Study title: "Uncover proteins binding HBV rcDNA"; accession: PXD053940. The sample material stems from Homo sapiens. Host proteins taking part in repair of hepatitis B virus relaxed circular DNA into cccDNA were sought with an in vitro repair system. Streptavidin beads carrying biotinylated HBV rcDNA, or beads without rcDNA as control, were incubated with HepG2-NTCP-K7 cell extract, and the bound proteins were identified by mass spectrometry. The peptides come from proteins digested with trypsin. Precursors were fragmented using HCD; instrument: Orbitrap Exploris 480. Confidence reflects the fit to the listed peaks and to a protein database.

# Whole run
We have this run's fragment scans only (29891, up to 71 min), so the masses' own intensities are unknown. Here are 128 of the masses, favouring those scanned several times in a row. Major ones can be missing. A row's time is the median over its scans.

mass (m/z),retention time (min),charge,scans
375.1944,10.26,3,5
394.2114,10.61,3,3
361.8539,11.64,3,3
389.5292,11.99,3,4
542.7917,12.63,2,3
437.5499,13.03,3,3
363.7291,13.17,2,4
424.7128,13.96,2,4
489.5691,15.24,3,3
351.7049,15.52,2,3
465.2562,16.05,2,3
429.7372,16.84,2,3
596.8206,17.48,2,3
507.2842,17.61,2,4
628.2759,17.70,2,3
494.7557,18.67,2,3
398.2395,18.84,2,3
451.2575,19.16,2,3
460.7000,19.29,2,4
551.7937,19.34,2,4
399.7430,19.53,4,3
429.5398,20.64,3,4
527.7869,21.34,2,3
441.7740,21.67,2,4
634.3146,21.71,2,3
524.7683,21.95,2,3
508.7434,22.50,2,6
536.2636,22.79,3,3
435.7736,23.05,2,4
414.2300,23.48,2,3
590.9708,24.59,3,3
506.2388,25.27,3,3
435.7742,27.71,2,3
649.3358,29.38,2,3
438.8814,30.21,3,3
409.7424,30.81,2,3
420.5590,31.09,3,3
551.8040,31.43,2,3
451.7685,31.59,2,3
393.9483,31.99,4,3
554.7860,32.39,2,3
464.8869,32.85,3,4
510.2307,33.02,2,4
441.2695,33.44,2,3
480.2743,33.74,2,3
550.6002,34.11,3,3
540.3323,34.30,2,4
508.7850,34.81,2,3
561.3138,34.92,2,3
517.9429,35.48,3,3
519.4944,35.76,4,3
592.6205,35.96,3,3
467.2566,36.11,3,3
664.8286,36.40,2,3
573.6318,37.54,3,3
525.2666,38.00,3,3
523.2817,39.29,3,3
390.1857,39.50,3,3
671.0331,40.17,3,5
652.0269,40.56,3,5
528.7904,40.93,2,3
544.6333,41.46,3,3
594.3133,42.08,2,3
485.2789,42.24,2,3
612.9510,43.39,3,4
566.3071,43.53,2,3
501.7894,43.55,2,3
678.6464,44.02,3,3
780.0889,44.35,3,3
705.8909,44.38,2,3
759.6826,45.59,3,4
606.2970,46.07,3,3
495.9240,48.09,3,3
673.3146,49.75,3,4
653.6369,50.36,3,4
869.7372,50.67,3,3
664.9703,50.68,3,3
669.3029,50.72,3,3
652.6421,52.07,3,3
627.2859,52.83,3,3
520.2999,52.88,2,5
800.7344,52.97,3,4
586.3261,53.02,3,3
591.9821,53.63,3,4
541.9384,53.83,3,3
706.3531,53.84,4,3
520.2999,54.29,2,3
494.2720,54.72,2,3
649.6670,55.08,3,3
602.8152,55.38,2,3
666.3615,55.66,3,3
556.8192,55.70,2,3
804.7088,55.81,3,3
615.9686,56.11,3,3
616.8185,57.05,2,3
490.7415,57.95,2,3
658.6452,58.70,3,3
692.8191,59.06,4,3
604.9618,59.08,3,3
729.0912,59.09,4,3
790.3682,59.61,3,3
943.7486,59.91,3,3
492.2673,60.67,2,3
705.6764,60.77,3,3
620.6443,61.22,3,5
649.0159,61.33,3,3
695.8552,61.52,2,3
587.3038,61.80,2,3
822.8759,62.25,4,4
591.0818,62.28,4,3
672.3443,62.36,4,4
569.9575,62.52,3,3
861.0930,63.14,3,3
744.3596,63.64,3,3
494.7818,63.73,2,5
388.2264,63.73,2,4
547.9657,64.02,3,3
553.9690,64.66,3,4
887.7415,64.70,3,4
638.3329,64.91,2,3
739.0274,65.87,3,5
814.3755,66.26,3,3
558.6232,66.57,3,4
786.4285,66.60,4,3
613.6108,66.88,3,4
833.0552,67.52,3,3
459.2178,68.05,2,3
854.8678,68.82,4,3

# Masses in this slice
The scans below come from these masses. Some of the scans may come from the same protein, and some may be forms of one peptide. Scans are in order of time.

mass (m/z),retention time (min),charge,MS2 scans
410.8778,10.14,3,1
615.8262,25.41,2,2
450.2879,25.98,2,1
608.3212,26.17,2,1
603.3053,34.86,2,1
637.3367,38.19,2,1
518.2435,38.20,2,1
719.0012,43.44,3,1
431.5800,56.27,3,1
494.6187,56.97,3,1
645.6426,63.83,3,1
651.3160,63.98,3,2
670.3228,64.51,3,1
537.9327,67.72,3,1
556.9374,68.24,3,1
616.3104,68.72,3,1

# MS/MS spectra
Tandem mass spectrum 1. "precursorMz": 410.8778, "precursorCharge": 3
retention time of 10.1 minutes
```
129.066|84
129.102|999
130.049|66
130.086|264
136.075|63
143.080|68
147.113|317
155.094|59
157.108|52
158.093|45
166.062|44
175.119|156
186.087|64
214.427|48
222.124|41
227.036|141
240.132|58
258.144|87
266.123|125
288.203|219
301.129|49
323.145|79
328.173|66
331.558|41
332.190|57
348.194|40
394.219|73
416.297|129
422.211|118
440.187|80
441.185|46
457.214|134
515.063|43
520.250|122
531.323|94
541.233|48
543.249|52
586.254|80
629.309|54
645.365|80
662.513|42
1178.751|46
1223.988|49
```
Peaks accounted for:
y1: 175.119
y2: 288.203
y3: 416.297
y4: 531.323
y5: 645.365
b2: 328.173
b3: 457.214
b4: 586.254
y1-H2O: 157.108
y1-NH3: 158.093
b3-NH3: 440.187
Sequence: [+43.0058]-RQEENDKLR (0.85)

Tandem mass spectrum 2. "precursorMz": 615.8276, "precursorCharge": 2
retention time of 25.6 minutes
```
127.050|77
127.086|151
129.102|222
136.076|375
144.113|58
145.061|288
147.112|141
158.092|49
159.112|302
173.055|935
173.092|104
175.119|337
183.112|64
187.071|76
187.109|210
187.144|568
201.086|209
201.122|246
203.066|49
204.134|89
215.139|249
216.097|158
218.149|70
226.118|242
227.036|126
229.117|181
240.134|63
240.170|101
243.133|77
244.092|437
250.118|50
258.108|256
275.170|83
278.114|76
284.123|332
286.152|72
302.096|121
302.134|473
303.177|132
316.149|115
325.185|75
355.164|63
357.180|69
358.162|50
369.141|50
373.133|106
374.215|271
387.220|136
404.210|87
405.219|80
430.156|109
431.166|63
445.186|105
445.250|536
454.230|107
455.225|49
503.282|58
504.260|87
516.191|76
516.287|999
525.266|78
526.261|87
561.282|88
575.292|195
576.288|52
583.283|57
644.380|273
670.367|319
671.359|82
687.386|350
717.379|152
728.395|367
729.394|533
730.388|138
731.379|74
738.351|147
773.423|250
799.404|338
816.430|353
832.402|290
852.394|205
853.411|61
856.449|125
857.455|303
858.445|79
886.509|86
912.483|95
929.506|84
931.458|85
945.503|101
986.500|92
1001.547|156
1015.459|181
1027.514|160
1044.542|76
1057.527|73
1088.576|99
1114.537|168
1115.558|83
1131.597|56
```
Peaks accounted for:
y1: 175.119
y2: 303.177
y3: 374.215
y4: 445.250
y5: 516.287
y6: 687.386
y7: 816.430
y8: 929.506
y9: 1044.542
b2: 187.109
b3: 302.134
y1-NH3: 158.092
y2-NH3: 286.152
y6-NH3: 670.367
y7-NH3: 799.404
y8-NH3: 912.483
y9-NH3: 1027.514
y10-NH3: 1114.537
b3-H2O: 284.123
a2: 159.112
int. SDL: 316.149
int. DLE: 358.162
Sequence: VSDLEK[+43.0058]AAAQR (0.90)

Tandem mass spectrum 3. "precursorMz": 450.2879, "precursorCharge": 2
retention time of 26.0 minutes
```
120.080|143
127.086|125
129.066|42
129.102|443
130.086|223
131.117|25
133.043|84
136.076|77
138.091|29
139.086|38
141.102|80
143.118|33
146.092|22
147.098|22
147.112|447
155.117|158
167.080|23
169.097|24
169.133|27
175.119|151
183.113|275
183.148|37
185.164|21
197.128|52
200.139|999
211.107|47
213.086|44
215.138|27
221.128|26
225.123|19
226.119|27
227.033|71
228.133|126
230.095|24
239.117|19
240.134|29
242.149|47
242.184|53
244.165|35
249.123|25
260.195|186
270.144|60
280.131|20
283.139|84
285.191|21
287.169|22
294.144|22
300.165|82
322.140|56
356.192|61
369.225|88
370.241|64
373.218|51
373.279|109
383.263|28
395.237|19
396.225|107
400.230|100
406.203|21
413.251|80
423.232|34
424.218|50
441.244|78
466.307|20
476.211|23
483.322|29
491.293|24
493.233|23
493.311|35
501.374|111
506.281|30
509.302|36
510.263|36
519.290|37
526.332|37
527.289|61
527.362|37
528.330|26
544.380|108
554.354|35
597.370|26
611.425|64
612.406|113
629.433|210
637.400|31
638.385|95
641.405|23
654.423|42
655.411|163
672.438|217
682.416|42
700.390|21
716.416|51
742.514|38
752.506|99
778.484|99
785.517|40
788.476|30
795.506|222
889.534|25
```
Peaks accounted for:
y1: 147.112
y2: 260.195
y3: 373.279
y4: 544.380
y5: 672.438
y6: 785.517
b2: 228.133
b3: 356.192
b4: 527.289
y1-H2O: 129.102
y1-NH3: 130.086
y2-H2O: 242.184
y5-NH3: 655.411
b2-NH3: 211.107
b4-NH3: 510.263
a2: 200.139
int. LQK[+43.0058]: 413.251
int. LQK[+43.0058]I: 526.332
Sequence: NLQK[+43.0058]IIK (0.90)

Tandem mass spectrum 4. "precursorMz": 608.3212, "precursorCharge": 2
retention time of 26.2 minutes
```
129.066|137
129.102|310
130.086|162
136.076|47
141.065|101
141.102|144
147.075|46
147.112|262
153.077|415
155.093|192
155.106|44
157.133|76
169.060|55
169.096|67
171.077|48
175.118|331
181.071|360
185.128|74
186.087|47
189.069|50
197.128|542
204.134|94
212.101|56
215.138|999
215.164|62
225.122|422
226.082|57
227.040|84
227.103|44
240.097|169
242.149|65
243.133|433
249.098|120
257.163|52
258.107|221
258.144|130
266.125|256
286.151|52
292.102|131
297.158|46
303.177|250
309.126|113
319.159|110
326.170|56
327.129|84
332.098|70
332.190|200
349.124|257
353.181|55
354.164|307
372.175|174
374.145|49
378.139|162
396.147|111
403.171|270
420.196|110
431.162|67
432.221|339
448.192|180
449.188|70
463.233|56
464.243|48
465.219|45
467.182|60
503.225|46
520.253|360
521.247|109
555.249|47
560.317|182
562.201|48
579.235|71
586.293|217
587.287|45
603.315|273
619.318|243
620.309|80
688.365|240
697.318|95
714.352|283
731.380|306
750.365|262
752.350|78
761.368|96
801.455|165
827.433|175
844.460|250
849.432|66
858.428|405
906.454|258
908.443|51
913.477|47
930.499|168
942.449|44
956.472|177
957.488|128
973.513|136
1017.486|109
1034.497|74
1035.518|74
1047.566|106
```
Peaks accounted for:
y1: 175.118
y2: 303.177
y3: 432.221
y4: 603.315
y5: 731.380
y6: 844.460
y7: 973.513
b2: 243.133
b3: 372.175
y2-NH3: 286.151
y4-NH3: 586.293
y5-NH3: 714.352
y6-NH3: 827.433
y7-NH3: 956.472
b2-H2O: 225.122
b3-H2O: 354.164
a2: 215.138
Sequence: ELELQK[+43.0058]EQR (0.90)

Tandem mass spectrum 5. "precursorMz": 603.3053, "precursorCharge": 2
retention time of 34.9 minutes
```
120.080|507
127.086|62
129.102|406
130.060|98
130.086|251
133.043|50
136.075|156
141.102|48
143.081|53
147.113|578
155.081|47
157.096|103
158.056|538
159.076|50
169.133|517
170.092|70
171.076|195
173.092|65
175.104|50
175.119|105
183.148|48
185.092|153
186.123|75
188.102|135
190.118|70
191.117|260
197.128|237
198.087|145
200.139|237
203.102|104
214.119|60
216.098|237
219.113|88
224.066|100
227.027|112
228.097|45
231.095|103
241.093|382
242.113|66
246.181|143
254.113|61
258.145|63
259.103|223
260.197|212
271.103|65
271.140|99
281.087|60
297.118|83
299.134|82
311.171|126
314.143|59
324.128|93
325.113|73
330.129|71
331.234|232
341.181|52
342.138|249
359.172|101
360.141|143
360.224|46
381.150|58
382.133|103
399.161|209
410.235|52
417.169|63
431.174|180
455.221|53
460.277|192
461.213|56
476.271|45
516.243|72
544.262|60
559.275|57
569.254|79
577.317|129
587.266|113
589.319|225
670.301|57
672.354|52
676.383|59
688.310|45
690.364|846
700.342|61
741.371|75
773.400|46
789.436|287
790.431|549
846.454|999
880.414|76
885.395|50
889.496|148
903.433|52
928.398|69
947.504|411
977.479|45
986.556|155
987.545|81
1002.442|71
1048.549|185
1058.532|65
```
Peaks accounted for:
y1: 147.113
y2: 260.197
y3: 331.234
y4: 460.277
y5: 589.319
y6: 690.364
y7: 789.436
y8: 846.454
y9: 947.504
y10: 1048.549
b1: 158.056
b2: 259.103
b4: 417.169
b5: 516.243
y1-H2O: 129.102
y1-NH3: 130.086
y6-H2O: 672.354
b2-H2O: 241.093
b3-H2O: 342.138
b4-H2O: 399.161
b9-H2O: 928.398
a1: 130.060
int. GV: 157.096
int. TG: 159.076
int. TT-H2O: 185.092
int. TT: 203.102
int. TE: 231.095
int. TGV: 258.145
int. EEA: 330.129
int. TEE: 360.141
int. TEEA: 431.174
Sequence: [+43.0058]-NTTGVTEEALK (0.90)

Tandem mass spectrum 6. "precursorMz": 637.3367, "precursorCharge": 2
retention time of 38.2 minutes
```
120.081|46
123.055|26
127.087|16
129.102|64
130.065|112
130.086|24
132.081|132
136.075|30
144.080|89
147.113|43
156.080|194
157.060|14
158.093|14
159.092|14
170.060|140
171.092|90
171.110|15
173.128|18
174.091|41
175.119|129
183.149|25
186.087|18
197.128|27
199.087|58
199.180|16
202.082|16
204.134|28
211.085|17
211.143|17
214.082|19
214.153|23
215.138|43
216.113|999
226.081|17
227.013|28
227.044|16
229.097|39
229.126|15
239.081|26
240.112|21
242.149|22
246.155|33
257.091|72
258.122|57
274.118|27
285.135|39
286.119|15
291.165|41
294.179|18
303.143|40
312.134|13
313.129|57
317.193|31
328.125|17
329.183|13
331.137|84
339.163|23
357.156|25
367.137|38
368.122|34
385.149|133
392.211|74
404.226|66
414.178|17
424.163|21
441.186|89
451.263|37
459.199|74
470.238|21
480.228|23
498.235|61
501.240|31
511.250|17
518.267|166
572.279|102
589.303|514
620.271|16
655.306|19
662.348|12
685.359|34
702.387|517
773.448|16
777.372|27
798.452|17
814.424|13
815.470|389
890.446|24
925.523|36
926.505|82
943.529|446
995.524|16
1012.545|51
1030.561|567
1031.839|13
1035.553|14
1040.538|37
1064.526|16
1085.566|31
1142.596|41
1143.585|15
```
Peaks accounted for:
y1: 175.119
y2: 246.155
y3: 317.193
y4: 404.226
y5: 518.267
y6: 589.303
y7: 702.387
y8: 815.470
y9: 943.529
y10: 1030.561
b2: 331.137
b3: 459.199
b4: 572.279
b5: 685.359
y1-NH3: 158.093
y2-NH3: 229.126
y5-NH3: 501.240
y8-NH3: 798.452
y9-H2O: 925.523
y9-NH3: 926.505
y10-H2O: 1012.545
b2-H2O: 313.129
b3-H2O: 441.186
a1: 216.113
a2: 303.143
int. AN: 186.087
int. NS: 202.082
int. QL-CO: 214.153
int. QL: 242.149
int. SQL: 329.183
imm W: 159.092
Sequence: [+57.0215]-WSQLLANSAAR (0.90)

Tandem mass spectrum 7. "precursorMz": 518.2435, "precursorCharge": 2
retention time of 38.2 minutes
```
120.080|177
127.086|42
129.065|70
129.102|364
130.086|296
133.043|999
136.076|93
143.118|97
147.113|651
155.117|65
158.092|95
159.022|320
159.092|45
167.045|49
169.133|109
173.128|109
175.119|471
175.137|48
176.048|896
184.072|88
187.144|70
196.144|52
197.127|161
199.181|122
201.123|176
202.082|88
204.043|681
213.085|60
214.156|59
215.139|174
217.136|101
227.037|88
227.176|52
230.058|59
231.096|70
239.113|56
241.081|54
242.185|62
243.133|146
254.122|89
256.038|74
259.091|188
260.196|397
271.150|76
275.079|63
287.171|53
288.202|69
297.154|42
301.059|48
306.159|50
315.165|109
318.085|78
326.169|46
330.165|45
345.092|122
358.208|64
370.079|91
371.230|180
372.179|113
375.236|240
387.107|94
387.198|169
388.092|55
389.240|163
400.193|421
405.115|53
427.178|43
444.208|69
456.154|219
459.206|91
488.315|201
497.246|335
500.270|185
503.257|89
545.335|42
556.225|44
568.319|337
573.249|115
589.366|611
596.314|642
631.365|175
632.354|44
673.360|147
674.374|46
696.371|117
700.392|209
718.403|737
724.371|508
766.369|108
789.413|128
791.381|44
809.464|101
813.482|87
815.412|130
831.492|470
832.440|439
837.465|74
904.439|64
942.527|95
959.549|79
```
Peaks accounted for:
y1: 147.113
y2: 260.196
y3: 389.240
y5: 631.365
y6: 718.403
y7: 832.440
b1: 204.043
b2: 318.085
b3: 405.115
y1-H2O: 129.102
y1-NH3: 130.086
y2-H2O: 242.185
y3-H2O: 371.230
y4-H2O: 500.270
y6-H2O: 700.392
y7-NH3: 815.412
b2-NH3: 301.059
b3-H2O: 387.107
b3-NH3: 388.092
a1: 176.048
int. NSL-H2O: 297.154
int. NSL: 315.165
int. SLE: 330.165
int. LEE: 372.179
int. NSLE: 444.208
int. SLEE: 459.206
imm C(cam): 133.043
Sequence: [+43.0058]-C[+57.0215]NSLEEIK (0.90)

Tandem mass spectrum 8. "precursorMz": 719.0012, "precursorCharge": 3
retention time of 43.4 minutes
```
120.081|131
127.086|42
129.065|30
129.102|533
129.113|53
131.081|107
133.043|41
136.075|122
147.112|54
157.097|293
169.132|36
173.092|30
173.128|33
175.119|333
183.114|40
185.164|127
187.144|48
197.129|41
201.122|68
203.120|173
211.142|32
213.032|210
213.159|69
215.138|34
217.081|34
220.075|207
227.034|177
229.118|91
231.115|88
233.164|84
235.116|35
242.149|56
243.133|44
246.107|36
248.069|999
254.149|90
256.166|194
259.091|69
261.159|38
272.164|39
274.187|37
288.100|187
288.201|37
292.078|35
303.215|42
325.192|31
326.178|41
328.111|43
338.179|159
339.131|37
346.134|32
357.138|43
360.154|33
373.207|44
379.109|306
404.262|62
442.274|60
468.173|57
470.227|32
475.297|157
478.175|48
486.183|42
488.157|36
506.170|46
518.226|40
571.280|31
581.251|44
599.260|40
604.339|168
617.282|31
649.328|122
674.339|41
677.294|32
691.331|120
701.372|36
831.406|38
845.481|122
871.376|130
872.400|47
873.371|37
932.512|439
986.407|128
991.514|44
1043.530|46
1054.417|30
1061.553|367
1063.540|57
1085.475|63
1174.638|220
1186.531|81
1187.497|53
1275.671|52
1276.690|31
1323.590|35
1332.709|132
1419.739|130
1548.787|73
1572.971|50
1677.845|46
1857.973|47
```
Peaks accounted for:
y1: 175.119
y2: 303.215
y3: 404.262
y4: 475.297
y5: 604.339
y7: 845.481
y8: 932.512
y9: 1061.553
y10: 1174.638
y12: 1332.709
y13: 1419.739
y14: 1548.787
b2: 248.069
b3: 379.109
b4: 478.175
y13-H2O 2+: 701.372
a2: 220.075
int. AT: 173.092
int. TL-CO: 187.144
int. TL-H2O: 197.129
int. VE-CO: 201.122
int. MV-CO: 203.120
int. TL: 215.138
int. ES: 217.081
int. VE: 229.118
int. MV: 231.115
int. QL: 242.149
int. LE: 243.133
int. SGT: 246.107
int. EE: 259.091
int. C[+57.0215]M: 292.078
int. MVE: 360.154
imm R: 129.113
imm C(cam): 133.043
Sequence: SC[+57.0215]MVEESGTLESQLEATKR (0.90)

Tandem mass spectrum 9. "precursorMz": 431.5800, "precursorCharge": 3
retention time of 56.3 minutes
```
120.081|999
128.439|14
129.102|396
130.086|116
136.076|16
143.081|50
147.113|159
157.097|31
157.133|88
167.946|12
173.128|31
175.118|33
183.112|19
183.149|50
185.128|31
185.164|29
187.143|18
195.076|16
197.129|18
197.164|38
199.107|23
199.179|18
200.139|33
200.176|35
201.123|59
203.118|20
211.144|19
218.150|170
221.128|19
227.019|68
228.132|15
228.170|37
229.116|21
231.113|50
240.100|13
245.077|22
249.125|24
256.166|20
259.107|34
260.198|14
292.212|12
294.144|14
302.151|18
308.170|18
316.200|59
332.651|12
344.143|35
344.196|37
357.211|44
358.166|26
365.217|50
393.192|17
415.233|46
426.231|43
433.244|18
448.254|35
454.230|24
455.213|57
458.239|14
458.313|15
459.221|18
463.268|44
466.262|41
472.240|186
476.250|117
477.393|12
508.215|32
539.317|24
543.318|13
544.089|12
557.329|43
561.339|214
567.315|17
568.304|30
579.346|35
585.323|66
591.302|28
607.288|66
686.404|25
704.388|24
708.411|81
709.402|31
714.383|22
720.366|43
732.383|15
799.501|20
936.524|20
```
Peaks accounted for:
y1: 147.113
y2: 218.150
y3: 365.217
y3 2+: 183.112
y4: 448.254
y5: 561.339
y6: 708.411
y8: 936.524
b2: 228.170
b3: 357.211
b4: 472.240
b5: 585.323
b6: 732.383
y1-H2O: 129.102
y1-NH3: 130.086
y2-H2O: 200.139
y2-NH3: 201.123
b2-NH3: 211.144
b4-H2O: 454.230
b4-NH3: 455.213
b5-H2O: 567.315
b5-NH3: 568.304
b6-H2O: 714.383
a2: 200.176
a5: 557.329
int. LT[-18.0106]: 197.129
int. T[-18.0106]F-CO: 203.118
int. VE: 229.116
int. T[-18.0106]F: 231.113
int. ED: 245.077
int. T[-18.0106]FA: 302.151
int. VED: 344.143
int. FLT[-18.0106]: 344.196
int. LT[-18.0106]FA: 415.233
imm F: 120.081
Sequence: KVEDLFLT[-18.0106]FAK (0.65)

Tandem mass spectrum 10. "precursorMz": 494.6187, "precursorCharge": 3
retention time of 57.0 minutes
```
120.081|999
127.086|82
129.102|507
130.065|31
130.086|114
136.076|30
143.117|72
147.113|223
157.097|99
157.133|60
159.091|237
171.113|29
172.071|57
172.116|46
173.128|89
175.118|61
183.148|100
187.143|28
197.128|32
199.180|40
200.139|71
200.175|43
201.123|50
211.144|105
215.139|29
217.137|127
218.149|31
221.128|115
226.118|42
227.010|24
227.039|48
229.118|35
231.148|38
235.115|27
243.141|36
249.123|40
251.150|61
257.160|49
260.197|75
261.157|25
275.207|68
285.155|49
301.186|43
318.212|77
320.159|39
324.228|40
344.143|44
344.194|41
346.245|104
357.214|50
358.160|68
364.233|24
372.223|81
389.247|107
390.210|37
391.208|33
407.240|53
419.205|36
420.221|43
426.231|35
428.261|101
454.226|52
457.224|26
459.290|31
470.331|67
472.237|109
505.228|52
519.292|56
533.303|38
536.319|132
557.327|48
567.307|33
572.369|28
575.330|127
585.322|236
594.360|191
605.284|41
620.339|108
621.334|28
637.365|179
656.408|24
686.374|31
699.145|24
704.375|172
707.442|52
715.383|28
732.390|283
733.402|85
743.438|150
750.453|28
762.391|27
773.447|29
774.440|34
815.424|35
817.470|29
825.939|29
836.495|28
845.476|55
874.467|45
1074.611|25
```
Peaks accounted for:
y1: 147.113
y2: 318.212
y3: 389.247
y4: 536.319
y5: 637.365
y6: 750.453
b3: 357.214
b4: 472.237
b5: 585.322
b6: 732.390
b7: 845.476
y1-H2O: 129.102
y1-NH3: 130.086
y2-NH3: 301.186
y3-NH3: 372.223
y4-NH3: 519.292
y5-NH3: 620.339
b2-NH3: 211.144
b4-H2O: 454.226
b5-H2O: 567.307
a2: 200.175
a5: 557.327
int. TFA: 320.159
int. VED: 344.143
int. EDL: 358.160
int. FAK[+43.0058]: 390.210
int. EDLF: 505.228
imm F: 120.081
Sequence: KVEDLFLTFAK[+43.0058]K (0.90)

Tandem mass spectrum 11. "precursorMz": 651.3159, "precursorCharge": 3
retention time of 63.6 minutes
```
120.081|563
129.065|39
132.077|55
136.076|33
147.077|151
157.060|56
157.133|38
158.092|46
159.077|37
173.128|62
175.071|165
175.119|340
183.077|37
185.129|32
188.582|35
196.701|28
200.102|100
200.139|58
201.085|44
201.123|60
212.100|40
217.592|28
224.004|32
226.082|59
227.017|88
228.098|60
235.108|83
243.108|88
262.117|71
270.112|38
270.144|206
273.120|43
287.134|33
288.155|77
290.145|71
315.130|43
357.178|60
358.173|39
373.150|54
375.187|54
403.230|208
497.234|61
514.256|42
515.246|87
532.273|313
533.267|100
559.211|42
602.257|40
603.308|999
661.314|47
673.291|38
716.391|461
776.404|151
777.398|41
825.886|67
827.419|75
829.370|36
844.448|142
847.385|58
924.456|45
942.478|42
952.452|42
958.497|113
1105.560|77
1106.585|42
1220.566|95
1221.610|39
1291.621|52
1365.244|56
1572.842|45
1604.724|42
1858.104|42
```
Peaks accounted for:
y1: 175.119
y2: 290.145
y3: 403.230
y4: 532.273
y5: 603.308
y6: 716.391
y7: 844.448
y8: 958.497
y9: 1105.560
y11: 1291.621
b2: 175.071
b3: 288.155
b4: 375.187
b7: 661.314
b9: 847.385
y1-NH3: 158.092
y2-NH3: 273.120
y4-H2O: 514.256
y7-NH3: 827.419
b2-H2O: 157.060
b3-H2O: 270.144
b4-H2O: 357.178
b6-H2O: 515.246
b9-H2O: 829.370
a2: 147.077
int. LA-CO: 157.133
int. SA: 159.077
int. SL-CO: 173.128
int. AE-H2O: 183.077
int. LA: 185.129
int. AQ: 200.102
int. AE: 201.085
int. SL: 201.123
int. NQ: 243.108
int. FN: 262.117
int. SAQ: 287.134
int. QAD: 315.130
int. SAQA: 358.173
imm F: 120.081
Sequence: SSLSSAQADFNQLAELDR (0.99)

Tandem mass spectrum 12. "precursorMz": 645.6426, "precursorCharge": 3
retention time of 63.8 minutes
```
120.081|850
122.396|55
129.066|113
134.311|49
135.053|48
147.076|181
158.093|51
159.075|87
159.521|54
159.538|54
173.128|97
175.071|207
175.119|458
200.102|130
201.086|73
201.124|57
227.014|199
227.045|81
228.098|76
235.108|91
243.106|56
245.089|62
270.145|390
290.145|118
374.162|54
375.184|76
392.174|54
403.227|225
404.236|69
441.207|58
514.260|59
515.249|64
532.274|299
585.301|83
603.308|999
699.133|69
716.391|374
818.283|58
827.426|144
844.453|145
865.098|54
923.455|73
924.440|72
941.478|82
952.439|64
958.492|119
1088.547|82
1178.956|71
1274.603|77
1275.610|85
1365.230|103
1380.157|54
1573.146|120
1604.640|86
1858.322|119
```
Peaks accounted for:
y1: 175.119
y2: 290.145
y3: 403.227
y4: 532.274
y5: 603.308
y6: 716.391
y7: 844.453
y8: 941.478
y9: 1088.547
y11: 1274.603
y17 2+: 924.440
b2: 175.071
b4: 375.184
y1-NH3: 158.093
y4-H2O: 514.260
y5-H2O: 585.301
y7-NH3: 827.426
y8-H2O: 923.455
b3-H2O: 270.145
b6-H2O: 515.249
a2: 147.076
int. SA: 159.075
int. SL-CO: 173.128
int. AQ: 200.102
int. AE: 201.086
int. SL: 201.124
int. FN[-17.0265]: 245.089
imm F: 120.081
y11 13C: 1275.610
Sequence: SSLSSAQADFN[-17.0265]QLAELDR (0.45); alternatively SSLSSAQ[-17.0265]ADFNQLAELDR (0.15)
The site of the modification is ambiguous.

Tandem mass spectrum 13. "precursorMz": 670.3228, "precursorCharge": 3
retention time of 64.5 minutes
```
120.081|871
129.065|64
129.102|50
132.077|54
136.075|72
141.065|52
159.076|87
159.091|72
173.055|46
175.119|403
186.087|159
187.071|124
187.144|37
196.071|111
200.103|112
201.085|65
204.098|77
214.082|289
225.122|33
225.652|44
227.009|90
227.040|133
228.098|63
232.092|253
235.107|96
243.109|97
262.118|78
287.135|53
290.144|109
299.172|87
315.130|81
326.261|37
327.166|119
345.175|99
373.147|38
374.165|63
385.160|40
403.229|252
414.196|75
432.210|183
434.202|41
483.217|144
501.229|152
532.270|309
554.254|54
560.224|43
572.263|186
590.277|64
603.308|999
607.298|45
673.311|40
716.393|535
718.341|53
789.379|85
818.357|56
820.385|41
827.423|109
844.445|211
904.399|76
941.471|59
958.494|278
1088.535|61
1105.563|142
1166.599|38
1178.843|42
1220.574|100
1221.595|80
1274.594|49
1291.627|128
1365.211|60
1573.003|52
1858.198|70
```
Compared with scan 11, the neutral mass is about 57.02 Da heavier. The peaks in common include scan 11's y3, y4, y5, y6, y7, y8, y9 and y11. Shifted by that mass: that scan's b2 to 232.092, b3 to 345.175, b4 to 432.210, b7 to 718.341, b9 to 904.399.
Peaks accounted for:
y1: 175.119
y2: 290.144
y3: 403.229
y4: 532.270
y5: 603.308
y6: 716.393
y7: 844.445
y8: 958.494
y9: 1105.563
y11: 1291.627
b2: 232.092
b3: 345.175
b4: 432.210
b6: 590.277
b7: 718.341
b8: 789.379
b9: 904.399
y7-NH3: 827.423
y8-NH3: 941.471
y9-NH3: 1088.535
y11-NH3: 1274.594
b2-H2O: 214.082
b3-H2O: 327.166
b4-H2O: 414.196
b5-H2O: 501.229
b6-H2O: 572.263
a2: 204.098
int. SA-H2O: 141.065
int. SA: 159.076
int. AD: 187.071
int. AQ: 200.103
int. AE: 201.085
int. NQ: 243.109
int. FN: 262.118
int. SAQ: 287.135
int. QAD: 315.130
int. SSAQ: 374.165
imm F: 120.081
Sequence: [+57.0215]-SSLSSAQADFNQLAELDR (0.70)

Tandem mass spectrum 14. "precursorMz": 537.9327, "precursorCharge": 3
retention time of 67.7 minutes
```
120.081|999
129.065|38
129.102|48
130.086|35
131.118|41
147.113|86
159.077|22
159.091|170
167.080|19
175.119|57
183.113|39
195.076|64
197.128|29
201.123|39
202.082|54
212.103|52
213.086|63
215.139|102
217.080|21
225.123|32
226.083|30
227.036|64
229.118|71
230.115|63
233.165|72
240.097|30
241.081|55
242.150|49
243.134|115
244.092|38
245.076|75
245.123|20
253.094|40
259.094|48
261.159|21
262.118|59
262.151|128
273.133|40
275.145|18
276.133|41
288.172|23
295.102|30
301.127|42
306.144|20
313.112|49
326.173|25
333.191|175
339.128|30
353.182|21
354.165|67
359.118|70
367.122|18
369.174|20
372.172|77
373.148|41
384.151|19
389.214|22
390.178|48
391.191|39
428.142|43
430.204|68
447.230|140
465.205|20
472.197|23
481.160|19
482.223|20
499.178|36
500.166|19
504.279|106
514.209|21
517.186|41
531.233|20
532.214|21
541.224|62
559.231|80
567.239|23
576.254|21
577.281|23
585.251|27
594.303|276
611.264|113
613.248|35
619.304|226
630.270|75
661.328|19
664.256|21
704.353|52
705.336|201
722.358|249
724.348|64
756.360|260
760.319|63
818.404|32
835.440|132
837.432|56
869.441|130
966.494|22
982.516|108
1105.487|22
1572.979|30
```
Peaks accounted for:
y1: 147.113
y2: 333.191
y3: 447.230
y4: 594.303
y5: 722.358
y6: 835.440
y7: 982.516
b2: 229.118
b4: 472.197
b5: 559.231
b6: 630.270
y1-H2O: 129.102
y1-NH3: 130.086
y3-NH3: 430.204
y4-NH3: 577.281
y5-NH3: 705.336
y6-NH3: 818.404
y10-NH3 2+: 619.304
b5-H2O: 541.224
b6-NH3: 613.248
b7-NH3: 760.319
a2: 201.123
int. SA: 159.077
int. NS: 202.082
int. DE-CO: 217.080
int. EN-H2O: 226.083
int. FL-CO: 233.165
int. LQ: 242.150
int. EN: 244.092
int. DE: 245.076
int. FL: 261.159
int. FN: 262.118
int. NW-CO: 273.133
int. QF: 276.133
int. NW: 301.127
int. SAF: 306.144
int. DEN: 359.118
int. FLQ: 389.214
int. QFN: 390.178
int. QFNW: 576.254
imm F: 120.081
imm W: 159.091
Sequence: LDENSAFLQFNWK (0.99)

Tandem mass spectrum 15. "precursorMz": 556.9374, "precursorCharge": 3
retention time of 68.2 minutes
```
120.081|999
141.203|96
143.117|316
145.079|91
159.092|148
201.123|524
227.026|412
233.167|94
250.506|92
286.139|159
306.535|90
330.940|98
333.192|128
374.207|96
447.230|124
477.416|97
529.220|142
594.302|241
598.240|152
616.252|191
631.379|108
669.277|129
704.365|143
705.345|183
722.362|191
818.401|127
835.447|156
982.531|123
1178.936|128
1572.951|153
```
Against scan 14, the neutral mass is about 57.01 Da heavier. Shared peaks include that scan's y2, y3, y4, y5, y6 and y7. Shifted by that mass: that scan's b2 to 286.139, b4 to 529.220, b5 to 616.252.
Peaks accounted for:
y2: 333.192
y3: 447.230
y4: 594.302
y5: 722.362
y6: 835.447
y7: 982.531
b2: 286.139
b4: 529.220
b5: 616.252
y5-NH3: 705.345
b5-H2O: 598.240
b6-H2O: 669.277
a1: 143.117
imm F: 120.081
imm W: 159.092
Sequence: [+57.0215]-LDENSAFLQFNWK (0.75)

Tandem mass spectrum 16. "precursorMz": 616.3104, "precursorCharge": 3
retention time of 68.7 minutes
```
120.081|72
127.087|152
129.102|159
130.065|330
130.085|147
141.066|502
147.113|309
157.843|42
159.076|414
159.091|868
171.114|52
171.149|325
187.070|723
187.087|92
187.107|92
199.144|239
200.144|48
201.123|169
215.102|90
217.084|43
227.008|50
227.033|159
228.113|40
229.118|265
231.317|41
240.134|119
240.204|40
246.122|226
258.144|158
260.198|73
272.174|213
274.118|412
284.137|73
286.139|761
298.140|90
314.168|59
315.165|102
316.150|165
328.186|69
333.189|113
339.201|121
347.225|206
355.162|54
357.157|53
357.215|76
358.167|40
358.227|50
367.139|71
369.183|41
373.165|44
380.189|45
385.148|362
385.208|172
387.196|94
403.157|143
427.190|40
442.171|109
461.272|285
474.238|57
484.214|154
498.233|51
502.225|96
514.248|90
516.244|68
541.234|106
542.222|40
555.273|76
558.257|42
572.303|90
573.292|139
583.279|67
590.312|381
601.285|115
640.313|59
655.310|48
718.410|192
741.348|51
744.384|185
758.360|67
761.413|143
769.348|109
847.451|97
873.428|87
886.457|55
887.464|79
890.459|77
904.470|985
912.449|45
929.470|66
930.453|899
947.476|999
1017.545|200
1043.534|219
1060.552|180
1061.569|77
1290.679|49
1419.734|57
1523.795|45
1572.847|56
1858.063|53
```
Peaks accounted for:
y1: 147.113
y2: 260.198
y3: 347.225
y4: 461.272
y5: 590.312
y6: 761.413
y7: 890.459
y8: 947.476
y8 2+: 474.238
y9: 1060.552
b2: 187.070
b3: 286.139
b4: 385.208
b5: 514.248
b6: 601.285
y1-H2O: 129.102
y1-NH3: 130.085
y5-H2O: 572.303
y5-NH3: 573.292
y6-NH3: 744.384
y7-NH3: 873.428
y8-H2O: 929.470
y8-NH3: 930.453
y9-NH3: 1043.534
b6-H2O: 583.279
b7-H2O: 769.348
a2: 159.076
a3: 258.144
a4: 357.215
int. VV-CO: 171.149
int. DV-CO: 187.107
int. VV: 199.144
int. SL: 201.123
int. DV: 215.102
int. VE: 229.118
int. SW-CO: 246.122
int. SW: 274.118
int. VES-H2O: 298.140
int. DVV: 314.168
int. NSL: 315.165
int. VES: 316.150
int. VVE: 328.186
int. ESW-H2O: 385.148
int. ESW: 403.157
int. VESW: 502.225
int. ESWI: 516.244
imm W: 159.091
Sequence: ADVVESWIGEK[+43.0058]ENSLK (0.90)

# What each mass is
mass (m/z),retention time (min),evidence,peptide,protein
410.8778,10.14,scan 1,[+43.0058]-RQEENDKLR,SPTAN1
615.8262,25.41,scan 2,VSDLEK[+43.0058]AAAQR,SPTAN1
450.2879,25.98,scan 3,NLQK[+43.0058]IIK,SPTAN1 (or a close relative)
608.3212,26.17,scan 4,ELELQK[+43.0058]EQR,SPTAN1
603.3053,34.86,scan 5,[+43.0058]-NTTGVTEEALK,SPTAN1
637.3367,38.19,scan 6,[+57.0215]-WSQLLANSAAR,SPTAN1
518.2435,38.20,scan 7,[+43.0058]-C[+57.0215]NSLEEIK,SPTAN1
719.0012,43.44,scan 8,SC[+57.0215]MVEESGTLESQLEATKR,SPTAN1
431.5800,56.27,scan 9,KVEDLFLT[-18.0106]FAK (uncertain),"SPTAN1, if the peptide is right"
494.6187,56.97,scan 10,KVEDLFLTFAK[+43.0058]K,SPTAN1
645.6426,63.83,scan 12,SSLSSAQADFN[-17.0265]QLAELDR (only a guess),"SPTAN1, if the peptide is right"
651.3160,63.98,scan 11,SSLSSAQADFNQLAELDR,SPTAN1
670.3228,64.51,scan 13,[+57.0215]-SSLSSAQADFNQLAELDR (uncertain),"SPTAN1, if the peptide is right"
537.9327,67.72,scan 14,LDENSAFLQFNWK,SPTAN1
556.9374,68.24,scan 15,[+57.0215]-LDENSAFLQFNWK (uncertain),"SPTAN1, if the peptide is right"
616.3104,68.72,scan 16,ADVVESWIGEK[+43.0058]ENSLK,SPTAN1

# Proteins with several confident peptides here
- Scans 1, 2, 3, 4, 5, 6, 7, 8, 10, 11, 14 and 16: 12 peptides of Spectrin alpha chain, non-erythrocytic 1 (SPTAN1, Q13813). These scans cover residues 1958-1968, 1972-2000, 2065-2075, 2088-2099, 2120-2127, 2138-2155, 2181-2187, 2190-2207, 2232-2250 and 2316-2326 of its 2472 residues. 1 of the peptides could also come from a close relative. Scans 9, 12, 13 and 15 may belong here too.